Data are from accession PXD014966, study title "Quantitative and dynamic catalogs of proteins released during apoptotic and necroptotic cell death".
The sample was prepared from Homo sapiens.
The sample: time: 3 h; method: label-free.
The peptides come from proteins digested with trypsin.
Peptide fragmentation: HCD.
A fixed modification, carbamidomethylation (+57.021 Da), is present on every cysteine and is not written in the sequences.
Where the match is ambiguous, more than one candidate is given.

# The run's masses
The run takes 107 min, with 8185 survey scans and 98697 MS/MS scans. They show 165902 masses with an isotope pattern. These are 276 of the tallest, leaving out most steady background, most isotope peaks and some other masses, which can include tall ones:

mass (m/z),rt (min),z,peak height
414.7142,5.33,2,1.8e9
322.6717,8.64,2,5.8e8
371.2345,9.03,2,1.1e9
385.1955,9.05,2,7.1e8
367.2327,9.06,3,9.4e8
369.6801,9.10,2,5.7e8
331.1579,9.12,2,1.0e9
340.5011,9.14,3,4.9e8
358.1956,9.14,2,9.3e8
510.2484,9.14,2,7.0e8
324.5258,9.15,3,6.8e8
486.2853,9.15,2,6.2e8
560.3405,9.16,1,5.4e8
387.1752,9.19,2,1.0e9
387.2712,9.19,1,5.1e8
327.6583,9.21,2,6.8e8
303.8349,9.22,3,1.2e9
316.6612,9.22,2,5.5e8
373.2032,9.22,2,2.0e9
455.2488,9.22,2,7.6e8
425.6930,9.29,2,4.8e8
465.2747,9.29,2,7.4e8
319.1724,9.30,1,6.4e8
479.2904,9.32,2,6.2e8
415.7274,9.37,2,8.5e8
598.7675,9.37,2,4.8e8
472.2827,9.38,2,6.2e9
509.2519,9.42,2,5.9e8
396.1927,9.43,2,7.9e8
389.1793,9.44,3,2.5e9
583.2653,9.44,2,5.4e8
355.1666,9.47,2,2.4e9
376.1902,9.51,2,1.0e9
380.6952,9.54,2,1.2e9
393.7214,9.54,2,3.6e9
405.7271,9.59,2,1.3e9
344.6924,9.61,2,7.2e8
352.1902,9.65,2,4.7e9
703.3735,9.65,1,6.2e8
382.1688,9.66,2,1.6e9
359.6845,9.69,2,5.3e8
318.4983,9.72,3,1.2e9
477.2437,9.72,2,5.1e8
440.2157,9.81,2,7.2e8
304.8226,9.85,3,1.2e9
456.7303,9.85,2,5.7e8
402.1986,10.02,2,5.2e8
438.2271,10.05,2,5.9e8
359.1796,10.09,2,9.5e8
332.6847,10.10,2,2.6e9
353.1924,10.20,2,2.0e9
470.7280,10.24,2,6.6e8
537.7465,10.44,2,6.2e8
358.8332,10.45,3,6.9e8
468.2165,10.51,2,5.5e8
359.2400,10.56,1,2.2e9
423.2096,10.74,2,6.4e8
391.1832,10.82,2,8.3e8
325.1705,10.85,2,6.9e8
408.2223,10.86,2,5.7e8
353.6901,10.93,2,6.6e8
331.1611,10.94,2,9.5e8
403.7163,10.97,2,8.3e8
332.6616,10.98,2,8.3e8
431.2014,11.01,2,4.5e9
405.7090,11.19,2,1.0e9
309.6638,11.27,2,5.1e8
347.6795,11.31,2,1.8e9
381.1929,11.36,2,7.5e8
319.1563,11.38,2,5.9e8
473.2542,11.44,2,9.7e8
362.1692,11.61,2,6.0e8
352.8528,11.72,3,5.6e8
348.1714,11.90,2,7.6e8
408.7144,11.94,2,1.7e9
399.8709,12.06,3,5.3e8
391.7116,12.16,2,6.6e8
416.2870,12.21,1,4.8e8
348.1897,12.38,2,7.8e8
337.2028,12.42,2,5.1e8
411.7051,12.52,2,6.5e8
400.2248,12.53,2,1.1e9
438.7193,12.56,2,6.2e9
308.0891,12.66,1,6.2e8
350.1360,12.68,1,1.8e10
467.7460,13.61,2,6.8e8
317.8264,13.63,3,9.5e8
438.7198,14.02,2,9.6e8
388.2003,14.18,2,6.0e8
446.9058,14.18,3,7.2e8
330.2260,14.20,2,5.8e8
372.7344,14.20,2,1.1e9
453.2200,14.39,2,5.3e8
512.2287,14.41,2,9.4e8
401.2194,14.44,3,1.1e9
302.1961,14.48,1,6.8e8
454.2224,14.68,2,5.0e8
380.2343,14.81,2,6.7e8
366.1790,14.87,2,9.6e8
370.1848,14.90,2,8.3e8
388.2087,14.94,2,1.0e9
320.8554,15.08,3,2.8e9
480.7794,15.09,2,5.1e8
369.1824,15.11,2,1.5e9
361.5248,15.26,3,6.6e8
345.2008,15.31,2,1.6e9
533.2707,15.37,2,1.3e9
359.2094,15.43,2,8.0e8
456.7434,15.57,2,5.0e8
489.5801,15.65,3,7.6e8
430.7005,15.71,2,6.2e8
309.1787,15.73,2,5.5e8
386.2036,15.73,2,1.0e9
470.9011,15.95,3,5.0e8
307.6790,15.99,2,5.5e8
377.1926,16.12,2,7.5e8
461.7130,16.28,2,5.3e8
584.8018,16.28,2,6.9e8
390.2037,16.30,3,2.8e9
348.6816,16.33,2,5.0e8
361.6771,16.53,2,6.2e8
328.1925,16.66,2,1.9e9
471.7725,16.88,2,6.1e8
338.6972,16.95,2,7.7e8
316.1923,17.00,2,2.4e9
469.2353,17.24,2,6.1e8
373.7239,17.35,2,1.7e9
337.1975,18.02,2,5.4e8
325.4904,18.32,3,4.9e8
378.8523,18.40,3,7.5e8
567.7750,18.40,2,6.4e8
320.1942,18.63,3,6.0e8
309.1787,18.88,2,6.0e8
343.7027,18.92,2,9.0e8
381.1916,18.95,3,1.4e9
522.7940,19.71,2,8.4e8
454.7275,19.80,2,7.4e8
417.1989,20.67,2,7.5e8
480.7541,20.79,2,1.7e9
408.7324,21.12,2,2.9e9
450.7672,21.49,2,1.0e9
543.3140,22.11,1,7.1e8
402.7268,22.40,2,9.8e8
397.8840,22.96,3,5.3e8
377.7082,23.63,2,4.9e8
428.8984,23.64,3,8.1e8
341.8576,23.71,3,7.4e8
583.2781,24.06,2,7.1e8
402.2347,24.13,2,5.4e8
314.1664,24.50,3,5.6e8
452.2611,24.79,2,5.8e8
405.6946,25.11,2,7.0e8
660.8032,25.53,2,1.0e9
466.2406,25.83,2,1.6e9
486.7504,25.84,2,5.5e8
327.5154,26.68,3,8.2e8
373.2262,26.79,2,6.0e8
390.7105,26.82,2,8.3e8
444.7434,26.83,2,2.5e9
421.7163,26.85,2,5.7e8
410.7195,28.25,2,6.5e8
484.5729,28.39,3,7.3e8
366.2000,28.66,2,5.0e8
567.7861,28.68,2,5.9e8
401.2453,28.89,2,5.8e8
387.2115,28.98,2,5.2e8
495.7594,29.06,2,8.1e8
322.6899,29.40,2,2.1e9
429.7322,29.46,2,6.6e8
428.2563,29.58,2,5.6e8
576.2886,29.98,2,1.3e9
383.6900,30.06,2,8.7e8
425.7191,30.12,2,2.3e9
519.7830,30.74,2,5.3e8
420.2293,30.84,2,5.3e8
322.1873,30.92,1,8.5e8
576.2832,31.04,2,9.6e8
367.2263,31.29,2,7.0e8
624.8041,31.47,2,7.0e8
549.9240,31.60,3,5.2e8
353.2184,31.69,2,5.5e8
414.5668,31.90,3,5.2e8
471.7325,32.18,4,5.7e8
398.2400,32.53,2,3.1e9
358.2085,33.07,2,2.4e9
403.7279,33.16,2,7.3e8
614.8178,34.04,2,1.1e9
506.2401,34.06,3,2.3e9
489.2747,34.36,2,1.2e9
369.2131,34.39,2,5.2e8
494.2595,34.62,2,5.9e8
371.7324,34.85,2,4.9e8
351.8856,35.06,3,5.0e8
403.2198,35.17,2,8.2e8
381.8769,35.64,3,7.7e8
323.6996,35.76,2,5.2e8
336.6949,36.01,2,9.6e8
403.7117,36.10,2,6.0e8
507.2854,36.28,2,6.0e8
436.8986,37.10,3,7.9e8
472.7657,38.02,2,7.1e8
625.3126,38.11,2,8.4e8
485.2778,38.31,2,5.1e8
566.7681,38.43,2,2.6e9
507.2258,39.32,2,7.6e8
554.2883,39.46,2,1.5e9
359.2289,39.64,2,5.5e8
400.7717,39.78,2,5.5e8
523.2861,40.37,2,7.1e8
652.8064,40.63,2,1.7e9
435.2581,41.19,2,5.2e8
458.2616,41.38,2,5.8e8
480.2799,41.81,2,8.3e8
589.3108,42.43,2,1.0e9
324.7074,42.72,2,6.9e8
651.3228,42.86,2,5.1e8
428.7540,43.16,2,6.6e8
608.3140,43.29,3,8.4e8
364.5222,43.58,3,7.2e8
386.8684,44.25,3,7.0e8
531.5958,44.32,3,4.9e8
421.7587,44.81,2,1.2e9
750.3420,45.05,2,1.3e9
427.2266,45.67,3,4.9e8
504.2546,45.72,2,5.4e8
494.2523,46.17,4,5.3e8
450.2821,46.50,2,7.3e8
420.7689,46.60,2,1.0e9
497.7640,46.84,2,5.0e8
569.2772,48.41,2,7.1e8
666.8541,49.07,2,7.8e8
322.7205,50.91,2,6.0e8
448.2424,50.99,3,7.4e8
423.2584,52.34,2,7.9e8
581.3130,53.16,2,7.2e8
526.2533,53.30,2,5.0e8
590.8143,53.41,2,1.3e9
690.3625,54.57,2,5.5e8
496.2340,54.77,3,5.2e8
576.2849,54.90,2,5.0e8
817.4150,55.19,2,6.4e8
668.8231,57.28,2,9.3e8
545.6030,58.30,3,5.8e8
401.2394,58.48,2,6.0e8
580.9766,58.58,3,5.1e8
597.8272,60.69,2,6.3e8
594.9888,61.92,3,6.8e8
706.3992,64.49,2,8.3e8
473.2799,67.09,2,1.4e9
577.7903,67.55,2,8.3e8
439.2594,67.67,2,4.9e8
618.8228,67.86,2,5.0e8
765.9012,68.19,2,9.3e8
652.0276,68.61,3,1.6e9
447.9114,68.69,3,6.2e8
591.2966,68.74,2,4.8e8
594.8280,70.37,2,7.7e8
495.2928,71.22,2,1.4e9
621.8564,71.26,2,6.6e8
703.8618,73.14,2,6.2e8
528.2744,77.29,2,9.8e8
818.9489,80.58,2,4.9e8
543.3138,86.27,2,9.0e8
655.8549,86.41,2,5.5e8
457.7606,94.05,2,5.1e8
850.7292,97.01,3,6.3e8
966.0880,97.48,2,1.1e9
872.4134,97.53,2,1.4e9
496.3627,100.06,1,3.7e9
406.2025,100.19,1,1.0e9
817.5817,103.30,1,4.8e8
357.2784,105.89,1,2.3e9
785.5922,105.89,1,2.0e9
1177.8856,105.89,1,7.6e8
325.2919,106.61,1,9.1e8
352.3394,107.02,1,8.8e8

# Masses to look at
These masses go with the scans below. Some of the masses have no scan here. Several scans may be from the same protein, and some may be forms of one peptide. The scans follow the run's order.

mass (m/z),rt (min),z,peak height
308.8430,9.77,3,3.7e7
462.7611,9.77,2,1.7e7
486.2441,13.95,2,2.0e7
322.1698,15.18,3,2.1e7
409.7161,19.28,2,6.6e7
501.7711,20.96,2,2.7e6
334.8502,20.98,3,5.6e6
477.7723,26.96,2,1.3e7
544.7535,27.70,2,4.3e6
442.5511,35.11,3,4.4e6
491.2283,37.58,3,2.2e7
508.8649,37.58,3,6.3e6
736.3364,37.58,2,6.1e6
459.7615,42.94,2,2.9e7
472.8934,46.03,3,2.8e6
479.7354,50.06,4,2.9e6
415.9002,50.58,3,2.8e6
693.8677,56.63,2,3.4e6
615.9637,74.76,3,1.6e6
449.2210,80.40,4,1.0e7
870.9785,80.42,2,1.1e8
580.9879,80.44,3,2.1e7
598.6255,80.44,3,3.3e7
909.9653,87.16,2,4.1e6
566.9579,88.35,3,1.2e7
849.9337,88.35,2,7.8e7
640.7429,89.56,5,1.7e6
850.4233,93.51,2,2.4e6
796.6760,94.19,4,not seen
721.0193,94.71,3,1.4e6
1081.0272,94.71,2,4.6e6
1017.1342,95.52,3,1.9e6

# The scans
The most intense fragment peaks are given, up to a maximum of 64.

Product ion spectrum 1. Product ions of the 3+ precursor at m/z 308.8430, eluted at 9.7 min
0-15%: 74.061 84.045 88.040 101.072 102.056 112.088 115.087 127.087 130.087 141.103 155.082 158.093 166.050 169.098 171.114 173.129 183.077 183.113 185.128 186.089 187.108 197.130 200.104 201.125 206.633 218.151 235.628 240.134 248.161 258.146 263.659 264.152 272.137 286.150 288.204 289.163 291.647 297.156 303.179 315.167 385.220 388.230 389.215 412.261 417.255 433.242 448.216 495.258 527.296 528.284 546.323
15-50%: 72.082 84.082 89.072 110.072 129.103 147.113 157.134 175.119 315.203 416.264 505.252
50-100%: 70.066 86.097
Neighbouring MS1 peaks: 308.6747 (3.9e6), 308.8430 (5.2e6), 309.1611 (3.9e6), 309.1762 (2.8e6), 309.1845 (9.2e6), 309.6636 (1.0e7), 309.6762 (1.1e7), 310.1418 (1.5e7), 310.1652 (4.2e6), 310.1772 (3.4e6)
Top hit: EKPTGPPAK [secure]
Source protein: Allograft inflammatory factor 1 (AIF1, P55008)
Peak annotations: P immonium (70.07), y1++ (74.06), E-H2O immonium (84.05), K-NH3 immonium (84.08), a1 (102.06), y1-H2O (129.10), y1-NH3 (130.09), y1 (147.11), b3-H2O++ (169.10), y2-NH3 (201.13), y4++ (206.63), y2 (218.15), b2-H2O (240.13), b2 (258.15), y3 (315.20), y4 (412.26), b5-H2O (495.26)

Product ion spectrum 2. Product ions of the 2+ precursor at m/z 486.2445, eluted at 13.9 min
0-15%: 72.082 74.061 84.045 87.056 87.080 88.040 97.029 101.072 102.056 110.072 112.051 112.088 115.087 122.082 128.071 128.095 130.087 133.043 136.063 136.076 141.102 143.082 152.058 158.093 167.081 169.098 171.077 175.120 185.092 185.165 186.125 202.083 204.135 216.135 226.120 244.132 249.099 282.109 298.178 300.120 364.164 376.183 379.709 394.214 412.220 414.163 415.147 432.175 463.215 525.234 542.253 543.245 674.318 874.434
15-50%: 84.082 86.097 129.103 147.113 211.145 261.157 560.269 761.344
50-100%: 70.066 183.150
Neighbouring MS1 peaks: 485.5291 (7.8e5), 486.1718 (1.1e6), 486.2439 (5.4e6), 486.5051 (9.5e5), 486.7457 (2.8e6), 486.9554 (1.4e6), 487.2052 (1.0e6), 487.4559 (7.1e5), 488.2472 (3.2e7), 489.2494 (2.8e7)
Top hit: PISNPSDNK [secure]
Source protein: Trans-Golgi network integral membrane protein 2 (TGOLN2, O43493)
Peak annotations: P immonium (70.07), K-NH3 immonium (84.08), L/I immonium (86.10), N immonium (87.06), D immonium (88.04), y1-H2O (129.10), y1-NH3 (130.09), y1 (147.11), int(PS-H2O) (167.08), a2 (183.15), int(PS) (185.09), int(SN) (202.08), b2 (211.15), y2-NH3 (244.13), y2 (261.16), int(PSD-H2O) (282.11), b3 (298.18), int(PSD) (300.12), y3 (376.18), b4-H2O (394.21), b4 (412.22), int(NPSD) (414.16), y4 (463.22), y5-H2O (542.25), y5-NH3 (543.25), y5 (560.27), y6 (674.32), y7 (761.34), y8 (874.43)

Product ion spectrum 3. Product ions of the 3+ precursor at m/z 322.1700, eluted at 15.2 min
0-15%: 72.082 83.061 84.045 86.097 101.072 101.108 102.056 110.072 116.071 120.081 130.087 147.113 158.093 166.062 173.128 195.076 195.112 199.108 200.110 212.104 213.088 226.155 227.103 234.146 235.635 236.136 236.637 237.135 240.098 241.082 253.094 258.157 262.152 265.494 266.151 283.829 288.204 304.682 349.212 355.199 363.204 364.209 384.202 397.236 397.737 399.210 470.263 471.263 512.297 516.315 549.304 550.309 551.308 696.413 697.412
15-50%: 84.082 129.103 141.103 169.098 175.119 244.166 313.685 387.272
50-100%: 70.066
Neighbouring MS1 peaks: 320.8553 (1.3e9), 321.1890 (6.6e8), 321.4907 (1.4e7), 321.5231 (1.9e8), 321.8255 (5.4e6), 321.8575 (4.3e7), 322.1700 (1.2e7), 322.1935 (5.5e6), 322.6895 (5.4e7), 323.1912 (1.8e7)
Top hit: DHSILHSR [probable]
Source protein: ADP-dependent glucokinase (ADPGK, Q9BRR6)
Peak annotations: L/I immonium (86.10), H immonium (110.07), y1-NH3 (158.09), y1 (175.12), y3++ (200.11), b2 (253.09), y2 (262.15), y7+++ (283.83), y5-NH3++ (304.68), y3 (399.21), y4 (512.30)

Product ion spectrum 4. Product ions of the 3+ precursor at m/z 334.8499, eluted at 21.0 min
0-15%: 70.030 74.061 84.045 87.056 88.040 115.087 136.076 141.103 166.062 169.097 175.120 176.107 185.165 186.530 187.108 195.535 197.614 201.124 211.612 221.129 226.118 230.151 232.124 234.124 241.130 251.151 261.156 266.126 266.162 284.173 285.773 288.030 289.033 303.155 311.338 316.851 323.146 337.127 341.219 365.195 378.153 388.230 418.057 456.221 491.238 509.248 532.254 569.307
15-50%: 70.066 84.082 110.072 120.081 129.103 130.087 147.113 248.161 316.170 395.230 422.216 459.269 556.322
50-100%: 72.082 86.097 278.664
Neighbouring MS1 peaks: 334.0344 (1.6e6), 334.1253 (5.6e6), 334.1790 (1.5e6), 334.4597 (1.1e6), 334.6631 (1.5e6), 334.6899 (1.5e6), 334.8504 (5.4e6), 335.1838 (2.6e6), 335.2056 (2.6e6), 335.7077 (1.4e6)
Top hit: IHNGSVFTK [secure]
Source protein: Lys-63-specific deubiquitinase BRCC36 (BRCC3, P46736)
Peak annotations: V immonium (72.08), y1++ (74.06), K-NH3 immonium (84.08), L/I immonium (86.10), N immonium (87.06), H immonium (110.07), F immonium (120.08), y1-H2O (129.10), y1-NH3 (130.09), y1 (147.11), int(SV-H2O) (169.10), int(SV) (187.11), b4++ (211.61), y2-H2O (230.15), y2 (248.16), b2 (251.15), b3 (365.20), y3 (395.23), b4 (422.22), b5-H2O (491.24), b5 (509.25)

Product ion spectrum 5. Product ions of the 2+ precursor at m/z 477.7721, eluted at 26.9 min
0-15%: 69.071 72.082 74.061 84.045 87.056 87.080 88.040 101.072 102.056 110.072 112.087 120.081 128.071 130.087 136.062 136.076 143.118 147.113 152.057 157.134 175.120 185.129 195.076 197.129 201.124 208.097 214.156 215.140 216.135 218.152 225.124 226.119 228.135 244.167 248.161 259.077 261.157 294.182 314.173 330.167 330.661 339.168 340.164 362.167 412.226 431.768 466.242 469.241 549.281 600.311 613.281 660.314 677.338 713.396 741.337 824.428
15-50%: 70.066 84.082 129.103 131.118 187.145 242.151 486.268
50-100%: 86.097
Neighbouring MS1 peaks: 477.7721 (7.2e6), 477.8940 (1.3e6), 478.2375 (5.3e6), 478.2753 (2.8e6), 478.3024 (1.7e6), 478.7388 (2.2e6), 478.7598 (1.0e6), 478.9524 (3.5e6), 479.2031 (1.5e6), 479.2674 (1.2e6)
Top hit: IQINPQNK [secure]
Source protein: Dolichyl-diphosphooligosaccharide--protein glycosyltransferase subunit DAD1 (DAD1, P61803)
Peak annotations: P immonium (70.07), Q-NH3 immonium (84.05), K-NH3 immonium (84.08), L/I immonium (86.10), N immonium (87.06), Q immonium (101.07), y1-H2O (129.10), y1-NH3 (130.09), y1 (147.11), a2 (214.16), b2-NH3 (225.12), int(PQ) (226.12), int(IN) (228.14), b2 (242.15), y2 (261.16), int(NPQ) (340.16), y4-NH3 (469.24), y4 (486.27), y5 (600.31), y6 (713.40), y7-NH3 (824.43)

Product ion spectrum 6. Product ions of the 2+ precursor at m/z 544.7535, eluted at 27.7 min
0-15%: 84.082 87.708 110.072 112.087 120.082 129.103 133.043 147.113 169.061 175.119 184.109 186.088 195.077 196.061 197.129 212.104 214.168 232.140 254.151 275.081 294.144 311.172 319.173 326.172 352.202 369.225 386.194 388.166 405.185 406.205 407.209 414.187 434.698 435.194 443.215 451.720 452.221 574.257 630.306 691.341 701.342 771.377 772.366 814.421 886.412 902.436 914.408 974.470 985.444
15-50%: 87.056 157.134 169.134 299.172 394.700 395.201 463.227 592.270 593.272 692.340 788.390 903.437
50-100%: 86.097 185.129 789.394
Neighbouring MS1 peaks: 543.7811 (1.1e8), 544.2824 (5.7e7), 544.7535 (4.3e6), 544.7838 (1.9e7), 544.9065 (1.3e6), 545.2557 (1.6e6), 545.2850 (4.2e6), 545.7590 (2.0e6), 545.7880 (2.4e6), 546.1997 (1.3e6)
Top hit: CNLACTPPR [secure]
Source protein: Large proline-rich protein BAG6 (BAG6, P46379)
Peak annotations: L/I immonium (86.10), N immonium (87.06), R-NH3 immonium (112.09), a1 (133.04), y1 (175.12), b2 (275.08), y3-NH3 (352.20), y3 (369.23), b3 (388.17), y5 (630.31), y6 (701.34), y7 (814.42)
Apparently also in the isolation window: IANPVEGSSGR (2+), giving b2 (185.13), y2 (232.14), b3 (299.17), y3 (319.17), y4 (406.21), y5 (463.23), y6 (592.27), y7 (691.34), y8 (788.39), y9 (902.44)

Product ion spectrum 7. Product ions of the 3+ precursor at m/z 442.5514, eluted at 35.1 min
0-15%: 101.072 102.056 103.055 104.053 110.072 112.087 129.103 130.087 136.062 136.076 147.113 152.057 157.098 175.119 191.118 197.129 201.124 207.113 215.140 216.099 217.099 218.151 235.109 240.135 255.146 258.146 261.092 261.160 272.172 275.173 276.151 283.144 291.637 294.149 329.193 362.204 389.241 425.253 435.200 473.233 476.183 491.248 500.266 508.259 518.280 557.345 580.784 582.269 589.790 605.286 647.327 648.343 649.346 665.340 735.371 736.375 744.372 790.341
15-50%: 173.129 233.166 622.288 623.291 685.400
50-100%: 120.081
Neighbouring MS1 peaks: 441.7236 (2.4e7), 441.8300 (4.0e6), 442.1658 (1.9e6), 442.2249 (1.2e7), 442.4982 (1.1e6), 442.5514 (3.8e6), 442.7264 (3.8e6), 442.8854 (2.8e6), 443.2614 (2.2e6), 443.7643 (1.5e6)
Top hit: FYRDPEEIEK [secure]
Source protein: Small ribosomal subunit protein uS2 (RPSA, P08865) (or a close relative)
Peak annotations: E immonium (102.06), R-NH3 immonium (112.09), F immonium (120.08), y1-H2O (129.10), y1-NH3 (130.09), Y immonium (136.08), y1 (147.11), y2-H2O (258.15), a2 (283.14), b4++ (291.64), y3 (389.24), int(YRD) (435.20), y4-H2O (500.27), y8++ (508.26), y4 (518.28), y9-H2O++ (580.78), b4 (582.27), y9++ (589.79), y5 (647.33), y6 (744.37)

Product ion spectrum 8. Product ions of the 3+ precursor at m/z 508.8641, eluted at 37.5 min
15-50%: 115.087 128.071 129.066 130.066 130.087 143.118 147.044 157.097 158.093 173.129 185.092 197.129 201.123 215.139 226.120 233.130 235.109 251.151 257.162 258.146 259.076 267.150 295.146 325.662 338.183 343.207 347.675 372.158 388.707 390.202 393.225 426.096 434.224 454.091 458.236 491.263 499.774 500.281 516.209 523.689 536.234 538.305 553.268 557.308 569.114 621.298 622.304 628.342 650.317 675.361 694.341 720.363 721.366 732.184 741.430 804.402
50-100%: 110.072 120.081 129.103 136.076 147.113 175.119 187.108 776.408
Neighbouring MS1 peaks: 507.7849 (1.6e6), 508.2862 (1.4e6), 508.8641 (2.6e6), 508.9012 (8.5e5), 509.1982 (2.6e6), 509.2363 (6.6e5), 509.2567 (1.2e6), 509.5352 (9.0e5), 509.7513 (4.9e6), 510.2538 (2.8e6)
Top hit: DREDYVPYTGEK, carrying an iron(III) ion in place of three protons (+52.911 Da) at an undetermined site [probable]
Source protein: Tropomodulin-3 (TMOD3, Q9NYL9)
Peak annotations: y1-H2O (129.10), y1-NH3 (130.09), Y immonium (136.08), y1 (147.11), y2-H2O (258.15), y6++ (347.68), a3 (426.10), y4 (434.22), b3 (454.09), b4 (569.11), y6 (694.34), b5 (732.18)

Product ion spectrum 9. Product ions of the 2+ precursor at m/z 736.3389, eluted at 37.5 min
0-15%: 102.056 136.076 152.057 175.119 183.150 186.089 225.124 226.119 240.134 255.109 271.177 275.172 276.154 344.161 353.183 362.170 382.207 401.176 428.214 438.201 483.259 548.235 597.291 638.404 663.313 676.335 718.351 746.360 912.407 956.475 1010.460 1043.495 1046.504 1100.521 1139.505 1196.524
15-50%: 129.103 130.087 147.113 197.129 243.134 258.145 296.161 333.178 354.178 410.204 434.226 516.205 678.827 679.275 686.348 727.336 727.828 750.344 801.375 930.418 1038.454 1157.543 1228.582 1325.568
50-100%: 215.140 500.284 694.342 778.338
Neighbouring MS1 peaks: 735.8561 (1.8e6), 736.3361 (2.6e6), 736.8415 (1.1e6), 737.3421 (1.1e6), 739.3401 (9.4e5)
Against scan 8, this peptide measures about 52.91 Da lighter. The peaks in common include that scan's y1, y4 and y6. Moved by the same mass: that scan's b3 to 401.18, b4 to 516.21, b5 to 679.28.
Top hit: DREDYVPYTGEK [secure]
Source protein: Tropomodulin-3 (TMOD3, Q9NYL9)
Peak annotations: E immonium (102.06), y1-H2O (129.10), y1-NH3 (130.09), Y immonium (136.08), y1 (147.11), int(VP) (197.13), b2-NH3 (255.11), y2-H2O (258.15), y2 (276.15), y3 (333.18), int(PYT-H2O) (344.16), int(PYT) (362.17), b3 (401.18), y4 (434.23), b7++ (438.20), b4 (516.21), int(PYTGE) (548.24), y5 (597.29), y6-H2O (676.34), y11++ (678.83), b5 (679.28), y6 (694.34), prec-H2O++ (727.34), prec-NH3++ (727.83), a6 (750.34), b6 (778.34), y8 (956.48), a8 (1010.46), b8 (1038.45), b9 (1139.51), b10 (1196.52), b11 (1325.57)

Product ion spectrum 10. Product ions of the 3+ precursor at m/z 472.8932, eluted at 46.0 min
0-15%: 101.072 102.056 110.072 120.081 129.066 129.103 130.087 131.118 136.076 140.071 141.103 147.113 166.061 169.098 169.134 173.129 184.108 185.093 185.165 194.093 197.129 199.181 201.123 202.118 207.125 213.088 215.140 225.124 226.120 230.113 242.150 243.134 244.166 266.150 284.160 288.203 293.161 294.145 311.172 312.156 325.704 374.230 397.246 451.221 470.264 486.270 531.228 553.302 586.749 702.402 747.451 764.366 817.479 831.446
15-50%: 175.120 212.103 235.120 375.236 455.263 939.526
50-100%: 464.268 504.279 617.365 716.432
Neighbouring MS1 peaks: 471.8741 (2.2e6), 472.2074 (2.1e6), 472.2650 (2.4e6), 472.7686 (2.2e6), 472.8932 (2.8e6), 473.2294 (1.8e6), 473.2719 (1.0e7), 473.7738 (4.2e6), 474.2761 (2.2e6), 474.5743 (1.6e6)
Top hit: LLECHFM[Oxidation]PPEK [probable]
Source protein: MKI67 FHA domain-interacting nucleolar phosphoprotein (NIFK, Q9BYG3)
Peak annotations: E immonium (102.06), H immonium (110.07), F immonium (120.08), y1-H2O (129.10), y1-NH3 (130.09), y1 (147.11), a2 (199.18), y7++ (451.22), y4 (470.26), y8++ (531.23), y5-CH4SO (553.30), y9-H2O++ (586.75), y6 (764.37)

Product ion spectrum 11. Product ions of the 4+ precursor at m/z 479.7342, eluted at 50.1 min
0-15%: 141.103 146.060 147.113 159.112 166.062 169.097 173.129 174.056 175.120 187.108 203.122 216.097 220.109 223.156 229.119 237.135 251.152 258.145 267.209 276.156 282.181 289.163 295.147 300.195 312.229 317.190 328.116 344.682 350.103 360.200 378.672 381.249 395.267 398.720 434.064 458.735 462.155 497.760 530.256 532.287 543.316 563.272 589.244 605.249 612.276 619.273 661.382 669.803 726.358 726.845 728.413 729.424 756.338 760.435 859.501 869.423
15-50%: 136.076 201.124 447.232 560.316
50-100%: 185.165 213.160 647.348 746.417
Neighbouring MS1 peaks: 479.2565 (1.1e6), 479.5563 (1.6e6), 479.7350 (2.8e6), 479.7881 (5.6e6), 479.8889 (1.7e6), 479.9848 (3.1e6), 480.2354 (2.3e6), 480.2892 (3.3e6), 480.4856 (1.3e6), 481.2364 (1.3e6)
Top hit: DLVHLSHNMLHGDGTNR [secure]
Source protein: Carnitine O-palmitoyltransferase 2, mitochondrial (CPT2, P23786)
Peak annotations: y1 (175.12), a2 (201.12), b2 (229.12), y2 (289.16), a3 (300.20), y7++ (378.67), y4 (447.23), b8++ (458.74), y14+++ (530.26), b5-H2O (560.32), y15+++ (563.27), y6 (619.27), b6-H2O (647.35), y12++ (669.80), y13++ (726.36), b13-NH3++ (726.85), y7 (756.34), y8 (869.42)

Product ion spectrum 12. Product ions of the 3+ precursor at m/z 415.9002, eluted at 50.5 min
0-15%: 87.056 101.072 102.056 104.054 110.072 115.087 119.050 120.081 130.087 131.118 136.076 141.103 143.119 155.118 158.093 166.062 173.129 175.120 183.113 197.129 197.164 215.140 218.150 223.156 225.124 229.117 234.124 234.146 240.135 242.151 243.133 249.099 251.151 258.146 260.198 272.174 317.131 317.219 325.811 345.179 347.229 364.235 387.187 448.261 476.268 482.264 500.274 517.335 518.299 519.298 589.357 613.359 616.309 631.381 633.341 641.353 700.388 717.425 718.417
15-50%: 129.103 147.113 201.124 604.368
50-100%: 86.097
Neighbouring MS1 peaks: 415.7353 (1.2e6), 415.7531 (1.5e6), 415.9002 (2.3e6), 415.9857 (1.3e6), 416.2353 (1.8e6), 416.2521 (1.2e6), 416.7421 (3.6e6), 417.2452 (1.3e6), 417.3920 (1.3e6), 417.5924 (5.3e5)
Top hit: KEELLNAMVAK [secure]
Source protein: Coronin-7 (CORO7, P57737)
Peak annotations: L/I immonium (86.10), N immonium (87.06), E immonium (102.06), M immonium (104.05), y1-H2O (129.10), y1-NH3 (130.09), y1 (147.11), y2-NH3 (201.12), int(EL-CO) (215.14), y2 (218.15), int(EL-H2O) (225.12), b2-H2O (240.14), int(EL) (243.13), b2 (258.15), int(NAM) (317.13), y3 (317.22), b3 (387.19), y4 (448.26), b4-H2O (482.26), b4 (500.27), y5 (519.30), b5 (613.36), y6-NH3 (616.31), y6 (633.34)

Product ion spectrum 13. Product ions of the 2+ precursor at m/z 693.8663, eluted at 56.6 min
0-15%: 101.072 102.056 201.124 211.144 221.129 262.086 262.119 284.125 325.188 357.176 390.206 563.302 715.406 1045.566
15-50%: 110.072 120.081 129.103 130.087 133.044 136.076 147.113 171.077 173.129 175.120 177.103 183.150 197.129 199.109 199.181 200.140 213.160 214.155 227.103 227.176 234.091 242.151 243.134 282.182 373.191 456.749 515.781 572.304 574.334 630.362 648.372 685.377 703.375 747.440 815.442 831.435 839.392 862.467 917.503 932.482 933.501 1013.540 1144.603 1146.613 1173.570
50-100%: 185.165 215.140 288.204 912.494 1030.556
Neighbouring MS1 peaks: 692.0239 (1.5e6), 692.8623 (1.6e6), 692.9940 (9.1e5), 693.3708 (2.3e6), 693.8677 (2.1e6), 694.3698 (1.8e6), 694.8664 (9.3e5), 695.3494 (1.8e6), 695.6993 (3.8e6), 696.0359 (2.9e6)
Top hit: IENPADVSVISSR [secure]
Source protein: Small ribosomal subunit protein uS2 (RPSA, P08865) (or a close relative)
Peak annotations: E immonium (102.06), y1 (175.12), a2 (215.14), b2 (243.13), int(PAD) (284.13), b3 (357.18), y10++ (515.78), y6-H2O (630.36), y6 (648.37), y7 (747.44), y8 (862.47), y9 (933.50), y10-NH3 (1013.54), y10 (1030.56), y11 (1144.60)

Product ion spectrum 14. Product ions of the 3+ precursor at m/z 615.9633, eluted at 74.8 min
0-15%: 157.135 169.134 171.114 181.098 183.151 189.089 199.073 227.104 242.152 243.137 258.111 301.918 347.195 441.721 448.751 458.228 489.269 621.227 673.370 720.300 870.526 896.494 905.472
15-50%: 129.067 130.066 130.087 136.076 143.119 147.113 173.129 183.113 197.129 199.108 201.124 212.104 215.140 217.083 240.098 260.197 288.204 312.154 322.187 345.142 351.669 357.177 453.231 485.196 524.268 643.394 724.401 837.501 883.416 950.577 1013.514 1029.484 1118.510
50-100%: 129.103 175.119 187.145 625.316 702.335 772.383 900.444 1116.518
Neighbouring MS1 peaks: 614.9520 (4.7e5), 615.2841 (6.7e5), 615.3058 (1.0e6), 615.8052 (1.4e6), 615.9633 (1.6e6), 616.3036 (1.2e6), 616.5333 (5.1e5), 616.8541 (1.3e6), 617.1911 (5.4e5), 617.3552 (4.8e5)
Top hit: DGDSVM[Oxidation]VLPTIPEEEAK [probable]
Source protein: Peroxiredoxin-6 (PRDX6, P30041)
Peak annotations: y1-H2O (129.10), y1-NH3 (130.09), y1 (147.11), y2-NH3 (201.12), y3 (347.20), y6++ (351.67), y4-H2O (458.23), b6 (621.23), y6 (702.34), b7 (720.30), y9 (1013.51)

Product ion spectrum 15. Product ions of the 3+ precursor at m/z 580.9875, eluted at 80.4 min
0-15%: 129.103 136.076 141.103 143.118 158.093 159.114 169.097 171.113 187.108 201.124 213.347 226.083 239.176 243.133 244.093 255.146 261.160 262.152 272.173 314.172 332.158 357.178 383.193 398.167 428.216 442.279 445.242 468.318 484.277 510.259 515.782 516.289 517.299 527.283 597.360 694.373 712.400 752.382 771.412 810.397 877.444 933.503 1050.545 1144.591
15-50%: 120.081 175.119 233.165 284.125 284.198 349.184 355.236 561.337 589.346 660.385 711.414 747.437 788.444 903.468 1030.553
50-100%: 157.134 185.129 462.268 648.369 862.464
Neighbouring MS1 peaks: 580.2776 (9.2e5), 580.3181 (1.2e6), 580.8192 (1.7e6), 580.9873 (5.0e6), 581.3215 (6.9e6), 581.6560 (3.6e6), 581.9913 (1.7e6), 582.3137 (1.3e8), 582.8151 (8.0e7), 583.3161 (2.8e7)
Against scan 13, the neutral mass is about 354.22 Da heavier. The peaks in common include that scan's y1, y6, y7, y8, y9, y10, y10++ and y11. Moved by the same mass: scan 13's b2 to 597.36 (b6 here).
Top hit: AIVAIENPADVSVISSR [secure]
Source protein: Small ribosomal subunit protein uS2 (RPSA, P08865) (or a close relative)
Peak annotations: int(PA-CO) (141.10), int(VA-CO) (143.12), a2 (157.13), y1-NH3 (158.09), int(VS-CO) (159.11), int(PA) (169.10), int(VA) (171.11), y1 (175.12), b2 (185.13), int(VS) (187.11), int(IS) (201.12), int(EN-H2O) (226.08), int(IE) (243.13), int(EN) (244.09), y2 (262.15), int(PAD) (284.13), b3 (284.20), int(AIE) (314.17), y3-NH3 (332.16), y3 (349.18), b4 (355.24), int(IEN) (357.18), int(PADV) (383.19), int(NPAD) (398.17), int(AIEN) (428.22), y4-NH3 (445.24), y4 (462.27), b5 (468.32), y10++ (515.78), y5 (561.34), b6 (597.36), y6 (648.37), b7-NH3 (694.37), y7 (747.44), y8 (862.46), y9 (933.50), y10 (1030.55), y11 (1144.59)

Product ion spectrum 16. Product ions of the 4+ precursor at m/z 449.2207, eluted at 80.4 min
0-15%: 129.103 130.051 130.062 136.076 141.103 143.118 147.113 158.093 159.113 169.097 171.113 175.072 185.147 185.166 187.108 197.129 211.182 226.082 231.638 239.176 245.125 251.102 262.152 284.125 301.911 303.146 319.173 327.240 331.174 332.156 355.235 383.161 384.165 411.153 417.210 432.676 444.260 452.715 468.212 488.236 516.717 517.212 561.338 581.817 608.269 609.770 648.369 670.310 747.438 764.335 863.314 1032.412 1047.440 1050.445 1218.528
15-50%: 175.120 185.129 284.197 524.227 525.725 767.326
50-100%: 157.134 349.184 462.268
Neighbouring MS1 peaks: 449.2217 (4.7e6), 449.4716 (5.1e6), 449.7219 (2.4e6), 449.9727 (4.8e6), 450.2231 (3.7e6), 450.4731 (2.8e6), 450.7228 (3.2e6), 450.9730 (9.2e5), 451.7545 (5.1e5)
Against scan 15, this peptide measures about 52.91 Da heavier. The peaks in common include that scan's b4, y1, y2, y3, y4, y5, y6 and y7.
Top hit: AIVAIENPADVSVISSR, carrying an iron(III) ion in place of three protons (+52.911 Da) at an undetermined site [probable]
Source protein: Small ribosomal subunit protein uS2 (RPSA, P08865) (or a close relative)
Peak annotations: int(PA-CO) (141.10), int(VA-CO) (143.12), a2 (157.13), y1-NH3 (158.09), int(VS-CO) (159.11), int(PA) (169.10), int(VA) (171.11), int(SS) (175.07), y1 (175.12), b2 (185.13), int(VS) (187.11), y4++ (231.64), y2-NH3 (245.13), y2 (262.15), int(PAD) (284.13), b3 (284.20), a4 (327.24), y3-H2O (331.17), y3-NH3 (332.16), y3 (349.18), b4 (355.24), y4-H2O (444.26), y4 (462.27), y5 (561.34), y6 (648.37), y7 (747.44), b10 (1047.44)

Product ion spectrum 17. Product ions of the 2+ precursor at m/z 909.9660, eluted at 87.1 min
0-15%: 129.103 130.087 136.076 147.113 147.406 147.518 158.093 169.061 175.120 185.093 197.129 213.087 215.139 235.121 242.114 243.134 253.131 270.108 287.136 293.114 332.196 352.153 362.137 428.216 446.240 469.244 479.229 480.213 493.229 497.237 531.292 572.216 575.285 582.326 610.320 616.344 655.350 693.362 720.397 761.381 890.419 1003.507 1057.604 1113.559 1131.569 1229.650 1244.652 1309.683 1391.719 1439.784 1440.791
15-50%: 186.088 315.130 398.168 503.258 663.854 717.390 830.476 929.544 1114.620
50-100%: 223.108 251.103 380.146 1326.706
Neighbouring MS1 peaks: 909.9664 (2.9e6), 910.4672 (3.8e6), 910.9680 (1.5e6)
Top hit: NAELFLQLETEQVER [secure]
Source protein: Sin3 histone deacetylase corepressor complex component SDS3 (SUDS3, Q9H7L9)
Peak annotations: a2 (158.09), b2-NH3 (169.06), y1 (175.12), b2 (186.09), a3 (287.14), b3 (315.13), b4 (428.22), y4 (531.29), b5 (575.29), y6 (761.38), y7 (890.42), y8 (1003.51), y9-H2O (1113.56), y9 (1131.57), y10 (1244.65), y11 (1391.72)

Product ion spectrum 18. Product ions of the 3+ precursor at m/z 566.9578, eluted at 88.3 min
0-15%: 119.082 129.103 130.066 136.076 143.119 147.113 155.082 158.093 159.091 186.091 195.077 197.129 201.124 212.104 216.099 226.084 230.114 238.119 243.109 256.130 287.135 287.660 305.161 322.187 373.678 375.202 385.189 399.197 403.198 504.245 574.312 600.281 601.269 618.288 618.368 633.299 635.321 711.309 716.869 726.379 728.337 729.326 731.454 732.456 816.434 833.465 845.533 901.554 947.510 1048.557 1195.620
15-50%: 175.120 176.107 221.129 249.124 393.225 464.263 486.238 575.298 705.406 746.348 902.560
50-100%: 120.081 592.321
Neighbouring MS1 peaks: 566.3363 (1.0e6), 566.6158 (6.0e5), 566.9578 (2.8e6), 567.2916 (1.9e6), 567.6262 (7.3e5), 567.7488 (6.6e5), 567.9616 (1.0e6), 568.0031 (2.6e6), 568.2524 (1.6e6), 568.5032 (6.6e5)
Top hit: FTPGTFTNQIQAAFR [secure]
Source protein: Small ribosomal subunit protein uS2 (RPSA, P08865)
Peak annotations: F immonium (120.08), int(PG) (155.08), y1-NH3 (158.09), y1 (175.12), int(TN) (216.10), a2 (221.13), int(TPG-H2O) (238.12), int(NQ) (243.11), b2 (249.12), int(TPG) (256.13), y2-NH3 (305.16), y2 (322.19), a4 (375.20), b4-H2O (385.19), y3 (393.23), b4 (403.20), y4 (464.26), b5-H2O (486.24), b5 (504.25), y5-NH3 (575.30), y5 (592.32), int(PGTFTN) (618.29), b6-H2O (633.30), y6 (705.41), y13-H2O++ (716.87), y7-NH3 (816.43), y7 (833.47), y8 (947.51), y9 (1048.56), y10 (1195.62)

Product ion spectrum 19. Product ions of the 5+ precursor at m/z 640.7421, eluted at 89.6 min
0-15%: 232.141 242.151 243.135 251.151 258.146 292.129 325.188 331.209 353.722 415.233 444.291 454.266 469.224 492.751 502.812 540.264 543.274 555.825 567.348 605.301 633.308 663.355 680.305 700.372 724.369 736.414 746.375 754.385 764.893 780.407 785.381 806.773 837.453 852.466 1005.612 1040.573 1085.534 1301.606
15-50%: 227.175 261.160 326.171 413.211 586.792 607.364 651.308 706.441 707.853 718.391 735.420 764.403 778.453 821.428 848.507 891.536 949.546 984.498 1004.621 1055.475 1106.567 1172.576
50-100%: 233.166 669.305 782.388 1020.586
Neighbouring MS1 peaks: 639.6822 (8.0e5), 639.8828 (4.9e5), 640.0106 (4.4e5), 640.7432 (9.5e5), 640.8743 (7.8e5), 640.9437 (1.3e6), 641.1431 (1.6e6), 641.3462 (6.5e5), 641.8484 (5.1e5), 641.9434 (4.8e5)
Top hit: HLM[Oxidation]AAEIPNIKPDILIIESTYGTHIHEK [secure]
Source protein: Cleavage and polyadenylation specificity factor subunit 3 (CPSF3, Q9UKF6)
Peak annotations: b2 (251.15), y2-H2O (258.15), int(IPN) (325.19), int(PDI) (326.17), y3 (413.21), int(IKPD) (454.27), b4 (469.22), y8++ (492.75), b5 (540.26), y9++ (543.27), y10++ (586.79), b6-CH4SO (605.30), y11++ (651.31), y5 (663.36), b6 (669.31), y12++ (707.85), b7-CH4SO (718.39), y19+++ (736.41), y6 (764.40), b14++ (780.41), b7 (782.39), y21+++ (806.77), y7 (821.43), y8 (984.50), y9 (1085.53), b10 (1106.57), y10 (1172.58), y11 (1301.61)

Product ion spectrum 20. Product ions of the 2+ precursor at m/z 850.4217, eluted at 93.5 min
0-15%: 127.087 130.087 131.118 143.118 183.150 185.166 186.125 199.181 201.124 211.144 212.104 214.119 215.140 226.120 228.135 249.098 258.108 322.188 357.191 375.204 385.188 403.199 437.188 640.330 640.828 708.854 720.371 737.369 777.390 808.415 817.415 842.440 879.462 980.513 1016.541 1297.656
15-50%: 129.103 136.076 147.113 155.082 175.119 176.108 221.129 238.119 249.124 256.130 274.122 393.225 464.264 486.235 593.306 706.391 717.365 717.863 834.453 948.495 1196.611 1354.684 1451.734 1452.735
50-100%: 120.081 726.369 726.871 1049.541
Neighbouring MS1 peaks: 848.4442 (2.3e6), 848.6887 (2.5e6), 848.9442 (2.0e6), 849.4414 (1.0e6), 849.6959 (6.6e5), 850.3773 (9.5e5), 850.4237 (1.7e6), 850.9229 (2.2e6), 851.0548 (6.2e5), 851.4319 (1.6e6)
Against scan 18, this peptide measures about 0.98 Da heavier. Shared peaks include scan 18's b2, b4, y1, y2, y3 and y4. Shifted by that mass: scan 18's y5 to 593.31, y6 to 706.39, y7 to 834.45, y8 to 948.50, y9 to 1049.54.
Top hit: FTPGTFTNQIQ[Deamidated]AAFR [secure]
Source protein: Small ribosomal subunit protein uS2 (RPSA, P08865)
Peak annotations: F immonium (120.08), int(PG-CO) (127.09), int(PG) (155.08), y1 (175.12), a2 (221.13), int(TPG-H2O) (238.12), b2 (249.12), int(TPG) (256.13), y2 (322.19), a4 (375.20), b4-H2O (385.19), y3 (393.23), b4 (403.20), y4 (464.26), b5-H2O (486.24), y5 (593.31), y11-H2O++ (640.33), y11-H2O++ iso1 (640.83), y6 (706.39), y13-H2O++ (717.37), y13-NH3++ (717.86), y13++ (726.37), y13++ iso1 (726.87), y7-NH3 (817.42), y7 (834.45), y8 (948.50), y9 (1049.54), y10 (1196.61), y11 (1297.66), y12 (1354.68), y13 (1451.73), y13 iso1 (1452.74)

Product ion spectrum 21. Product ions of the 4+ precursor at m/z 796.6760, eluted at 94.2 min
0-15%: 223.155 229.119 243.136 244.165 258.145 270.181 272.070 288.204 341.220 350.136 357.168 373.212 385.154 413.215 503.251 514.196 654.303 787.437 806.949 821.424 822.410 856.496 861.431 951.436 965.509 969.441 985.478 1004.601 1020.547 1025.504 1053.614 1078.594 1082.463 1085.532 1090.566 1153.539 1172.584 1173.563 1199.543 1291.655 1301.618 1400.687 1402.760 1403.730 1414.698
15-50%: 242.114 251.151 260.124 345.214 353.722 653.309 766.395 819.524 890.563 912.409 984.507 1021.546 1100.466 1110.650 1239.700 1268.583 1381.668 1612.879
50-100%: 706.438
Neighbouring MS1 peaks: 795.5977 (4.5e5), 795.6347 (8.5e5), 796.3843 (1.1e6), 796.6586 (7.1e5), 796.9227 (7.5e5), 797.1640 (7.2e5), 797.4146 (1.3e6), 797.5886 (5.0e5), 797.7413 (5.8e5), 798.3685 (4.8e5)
Relative to scan 19, the neutral mass is about 16.00 Da lighter. The peaks in common include scan 19's b2, y3, y7, y8, y9, y10 and y11. Shifted by that mass: that scan's b6 to 653.31, b7 to 766.40, b10 to 1090.57.
Top hit: HLMAAEIPNIKPDILIIESTYGTHIHEK [probable]
Source protein: Cleavage and polyadenylation specificity factor subunit 3 (CPSF3, Q9UKF6)
Peak annotations: a2 (223.16), b2 (251.15), y2-H2O (258.15), y3 (413.22), b6 (653.31), b7 (766.40), y7 (821.42), y8 (984.51), y9 (1085.53), b10 (1090.57), y10 (1172.58), y11 (1301.62), y12 (1414.70)
Apparently also in the isolation window: TTGIVMDSGDGVTHTVPIYEGYALPHAILR (4+), giving b3 (260.12), y2 (288.20), b4 (373.21), y6 (706.44), y7 (819.52), y8 (890.56), y10 (1110.65), y12 (1402.76), y14 (1612.88)

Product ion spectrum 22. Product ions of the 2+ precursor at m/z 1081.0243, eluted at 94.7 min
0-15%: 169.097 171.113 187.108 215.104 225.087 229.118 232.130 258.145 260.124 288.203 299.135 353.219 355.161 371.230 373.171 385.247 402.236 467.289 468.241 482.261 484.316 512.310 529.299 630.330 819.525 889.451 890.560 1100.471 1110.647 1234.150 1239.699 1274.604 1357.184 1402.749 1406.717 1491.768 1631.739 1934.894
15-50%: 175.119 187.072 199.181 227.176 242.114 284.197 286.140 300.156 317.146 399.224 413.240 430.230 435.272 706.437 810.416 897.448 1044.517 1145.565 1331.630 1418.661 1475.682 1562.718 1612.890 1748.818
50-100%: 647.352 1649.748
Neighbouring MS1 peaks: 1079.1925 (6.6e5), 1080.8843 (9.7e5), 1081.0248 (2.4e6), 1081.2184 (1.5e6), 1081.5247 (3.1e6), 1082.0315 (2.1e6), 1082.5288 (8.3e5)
Top hit: LIGEVSSGSGETFSYPDFLR [secure]
Source protein: Allograft inflammatory factor 1 (AIF1, P55008)
Peak annotations: int(VS-H2O) (169.10), int(IG) (171.11), y1 (175.12), int(GE) (187.07), int(VS) (187.11), a2 (199.18), b2 (227.18), int(EV) (229.12), b3 (284.20), int(GEV) (286.14), y2 (288.20), int(IGE) (300.16), int(GEVS) (373.17), a4 (385.25), int(IGEV) (399.22), b4 (413.24), y3 (435.27), a5 (484.32), b5 (512.31), y5-NH3 (630.33), y5 (647.35), y6 (810.42), y7 (897.45), y8 (1044.52), y9 (1145.57), y10 (1274.60), y11 (1331.63), y12 (1418.66), y13 (1475.68), y14 (1562.72), y15-H2O (1631.74), y15 (1649.75), y16 (1748.82), y18 (1934.89)

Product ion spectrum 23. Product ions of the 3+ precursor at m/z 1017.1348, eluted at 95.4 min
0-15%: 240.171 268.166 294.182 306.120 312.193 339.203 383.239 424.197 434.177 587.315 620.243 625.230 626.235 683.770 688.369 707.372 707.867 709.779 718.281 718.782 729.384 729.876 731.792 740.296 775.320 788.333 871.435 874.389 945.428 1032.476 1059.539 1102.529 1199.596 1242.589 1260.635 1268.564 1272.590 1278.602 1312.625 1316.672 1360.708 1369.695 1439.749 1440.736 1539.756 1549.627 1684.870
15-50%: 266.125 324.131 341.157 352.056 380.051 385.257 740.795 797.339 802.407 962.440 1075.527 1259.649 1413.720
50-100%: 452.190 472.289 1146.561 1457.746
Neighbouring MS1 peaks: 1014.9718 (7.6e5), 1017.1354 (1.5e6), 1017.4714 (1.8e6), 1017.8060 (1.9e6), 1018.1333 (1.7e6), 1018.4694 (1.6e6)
Top hit: ADHQPLTEASYVNLPTIALCNTDSPLR with an iron(III) ion in place of three protons (+52.911 Da) (unlocalised) [probable]
Source protein: Small ribosomal subunit protein uS2 (RPSA, P08865) (or a close relative)
Peak annotations: int(HQ) (266.13), int(PLT-H2O) (294.18), b3-H2O (306.12), int(PLT) (312.19), b3 (324.13), int(QPL) (339.20), y3 (385.26), a4 (424.20), b4-H2O (434.18), b4 (452.19), y4 (472.29), y5 (587.32), b11-NH3++ (625.23), y6 (688.37), y13++ (729.38), b13++ (740.30), y7 (802.41), y8 (962.44), y9 (1075.53), y10 (1146.56), y22-NH3++ (1242.59), y11 (1259.65), y12 (1360.71), y13-H2O (1439.75), y13-NH3 (1440.74), y13 (1457.75), y15 (1684.87)

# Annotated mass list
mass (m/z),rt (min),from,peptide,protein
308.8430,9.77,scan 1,EKPTGPPAK,AIF1
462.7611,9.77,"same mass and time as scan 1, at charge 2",EKPTGPPAK,AIF1
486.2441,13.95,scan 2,PISNPSDNK,TGOLN2
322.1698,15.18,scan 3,DHSILHSR,ADPGK
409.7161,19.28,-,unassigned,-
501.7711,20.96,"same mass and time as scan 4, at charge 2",IHNGSVFTK,BRCC3
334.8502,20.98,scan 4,IHNGSVFTK,BRCC3
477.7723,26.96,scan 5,IQINPQNK,DAD1
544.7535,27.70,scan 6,CNLACTPPR,BAG6
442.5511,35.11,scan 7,FYRDPEEIEK,RPSA (or a close relative)
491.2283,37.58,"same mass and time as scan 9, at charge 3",DREDYVPYTGEK,TMOD3
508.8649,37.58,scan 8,"DREDYVPYTGEK and an iron(III) ion in place of three protons (+52.911 Da), position not fixed by the fragments",TMOD3
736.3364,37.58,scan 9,DREDYVPYTGEK,TMOD3
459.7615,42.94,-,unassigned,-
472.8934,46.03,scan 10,LLECHFM[Oxidation]PPEK,NIFK
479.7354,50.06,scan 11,DLVHLSHNMLHGDGTNR,CPT2
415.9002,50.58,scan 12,KEELLNAMVAK,CORO7
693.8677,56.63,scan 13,IENPADVSVISSR,RPSA (or a close relative)
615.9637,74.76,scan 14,DGDSVM[Oxidation]VLPTIPEEEAK,PRDX6
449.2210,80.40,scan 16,"AIVAIENPADVSVISSR, carrying an iron(III) ion in place of three protons (+52.911 Da) at an undetermined site",RPSA (or a close relative)
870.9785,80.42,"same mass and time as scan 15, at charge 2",AIVAIENPADVSVISSR,RPSA (or a close relative)
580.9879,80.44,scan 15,AIVAIENPADVSVISSR,RPSA (or a close relative)
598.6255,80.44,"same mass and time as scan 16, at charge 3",AIVAIENPADVSVISSR with an iron(III) ion in place of three protons (+52.911 Da) (unlocalised),RPSA (or a close relative)
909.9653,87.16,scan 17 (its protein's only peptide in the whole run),NAELFLQLETEQVER,SUDS3 (rests on one peptide)
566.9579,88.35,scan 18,FTPGTFTNQIQAAFR,RPSA
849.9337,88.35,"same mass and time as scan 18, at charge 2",FTPGTFTNQIQAAFR,RPSA
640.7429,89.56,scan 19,HLM[Oxidation]AAEIPNIKPDILIIESTYGTHIHEK,CPSF3
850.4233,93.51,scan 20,FTPGTFTNQIQ[Deamidated]AAFR,RPSA
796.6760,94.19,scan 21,HLMAAEIPNIKPDILIIESTYGTHIHEK,CPSF3
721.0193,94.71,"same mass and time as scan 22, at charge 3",LIGEVSSGSGETFSYPDFLR,AIF1
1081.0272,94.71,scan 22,LIGEVSSGSGETFSYPDFLR,AIF1
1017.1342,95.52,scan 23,ADHQPLTEASYVNLPTIALCNTDSPLR + an iron(III) ion in place of three protons (+52.911 Da) (site open),RPSA (or a close relative)

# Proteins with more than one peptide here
- Scans 1 and 22: 2 peptides of Allograft inflammatory factor 1 (AIF1, P55008). These scans cover residues 89-108 and 132-140 of its 147 residues.
- Scans 7, 13, 15, 16, 18, 20 and 23: 5 peptides of Small ribosomal subunit protein uS2 (RPSA, P08865). These scans cover residues 64-80, 103-117, 129-155 and 203-212 of its 295 residues. 4 of the peptides could also come from a close relative.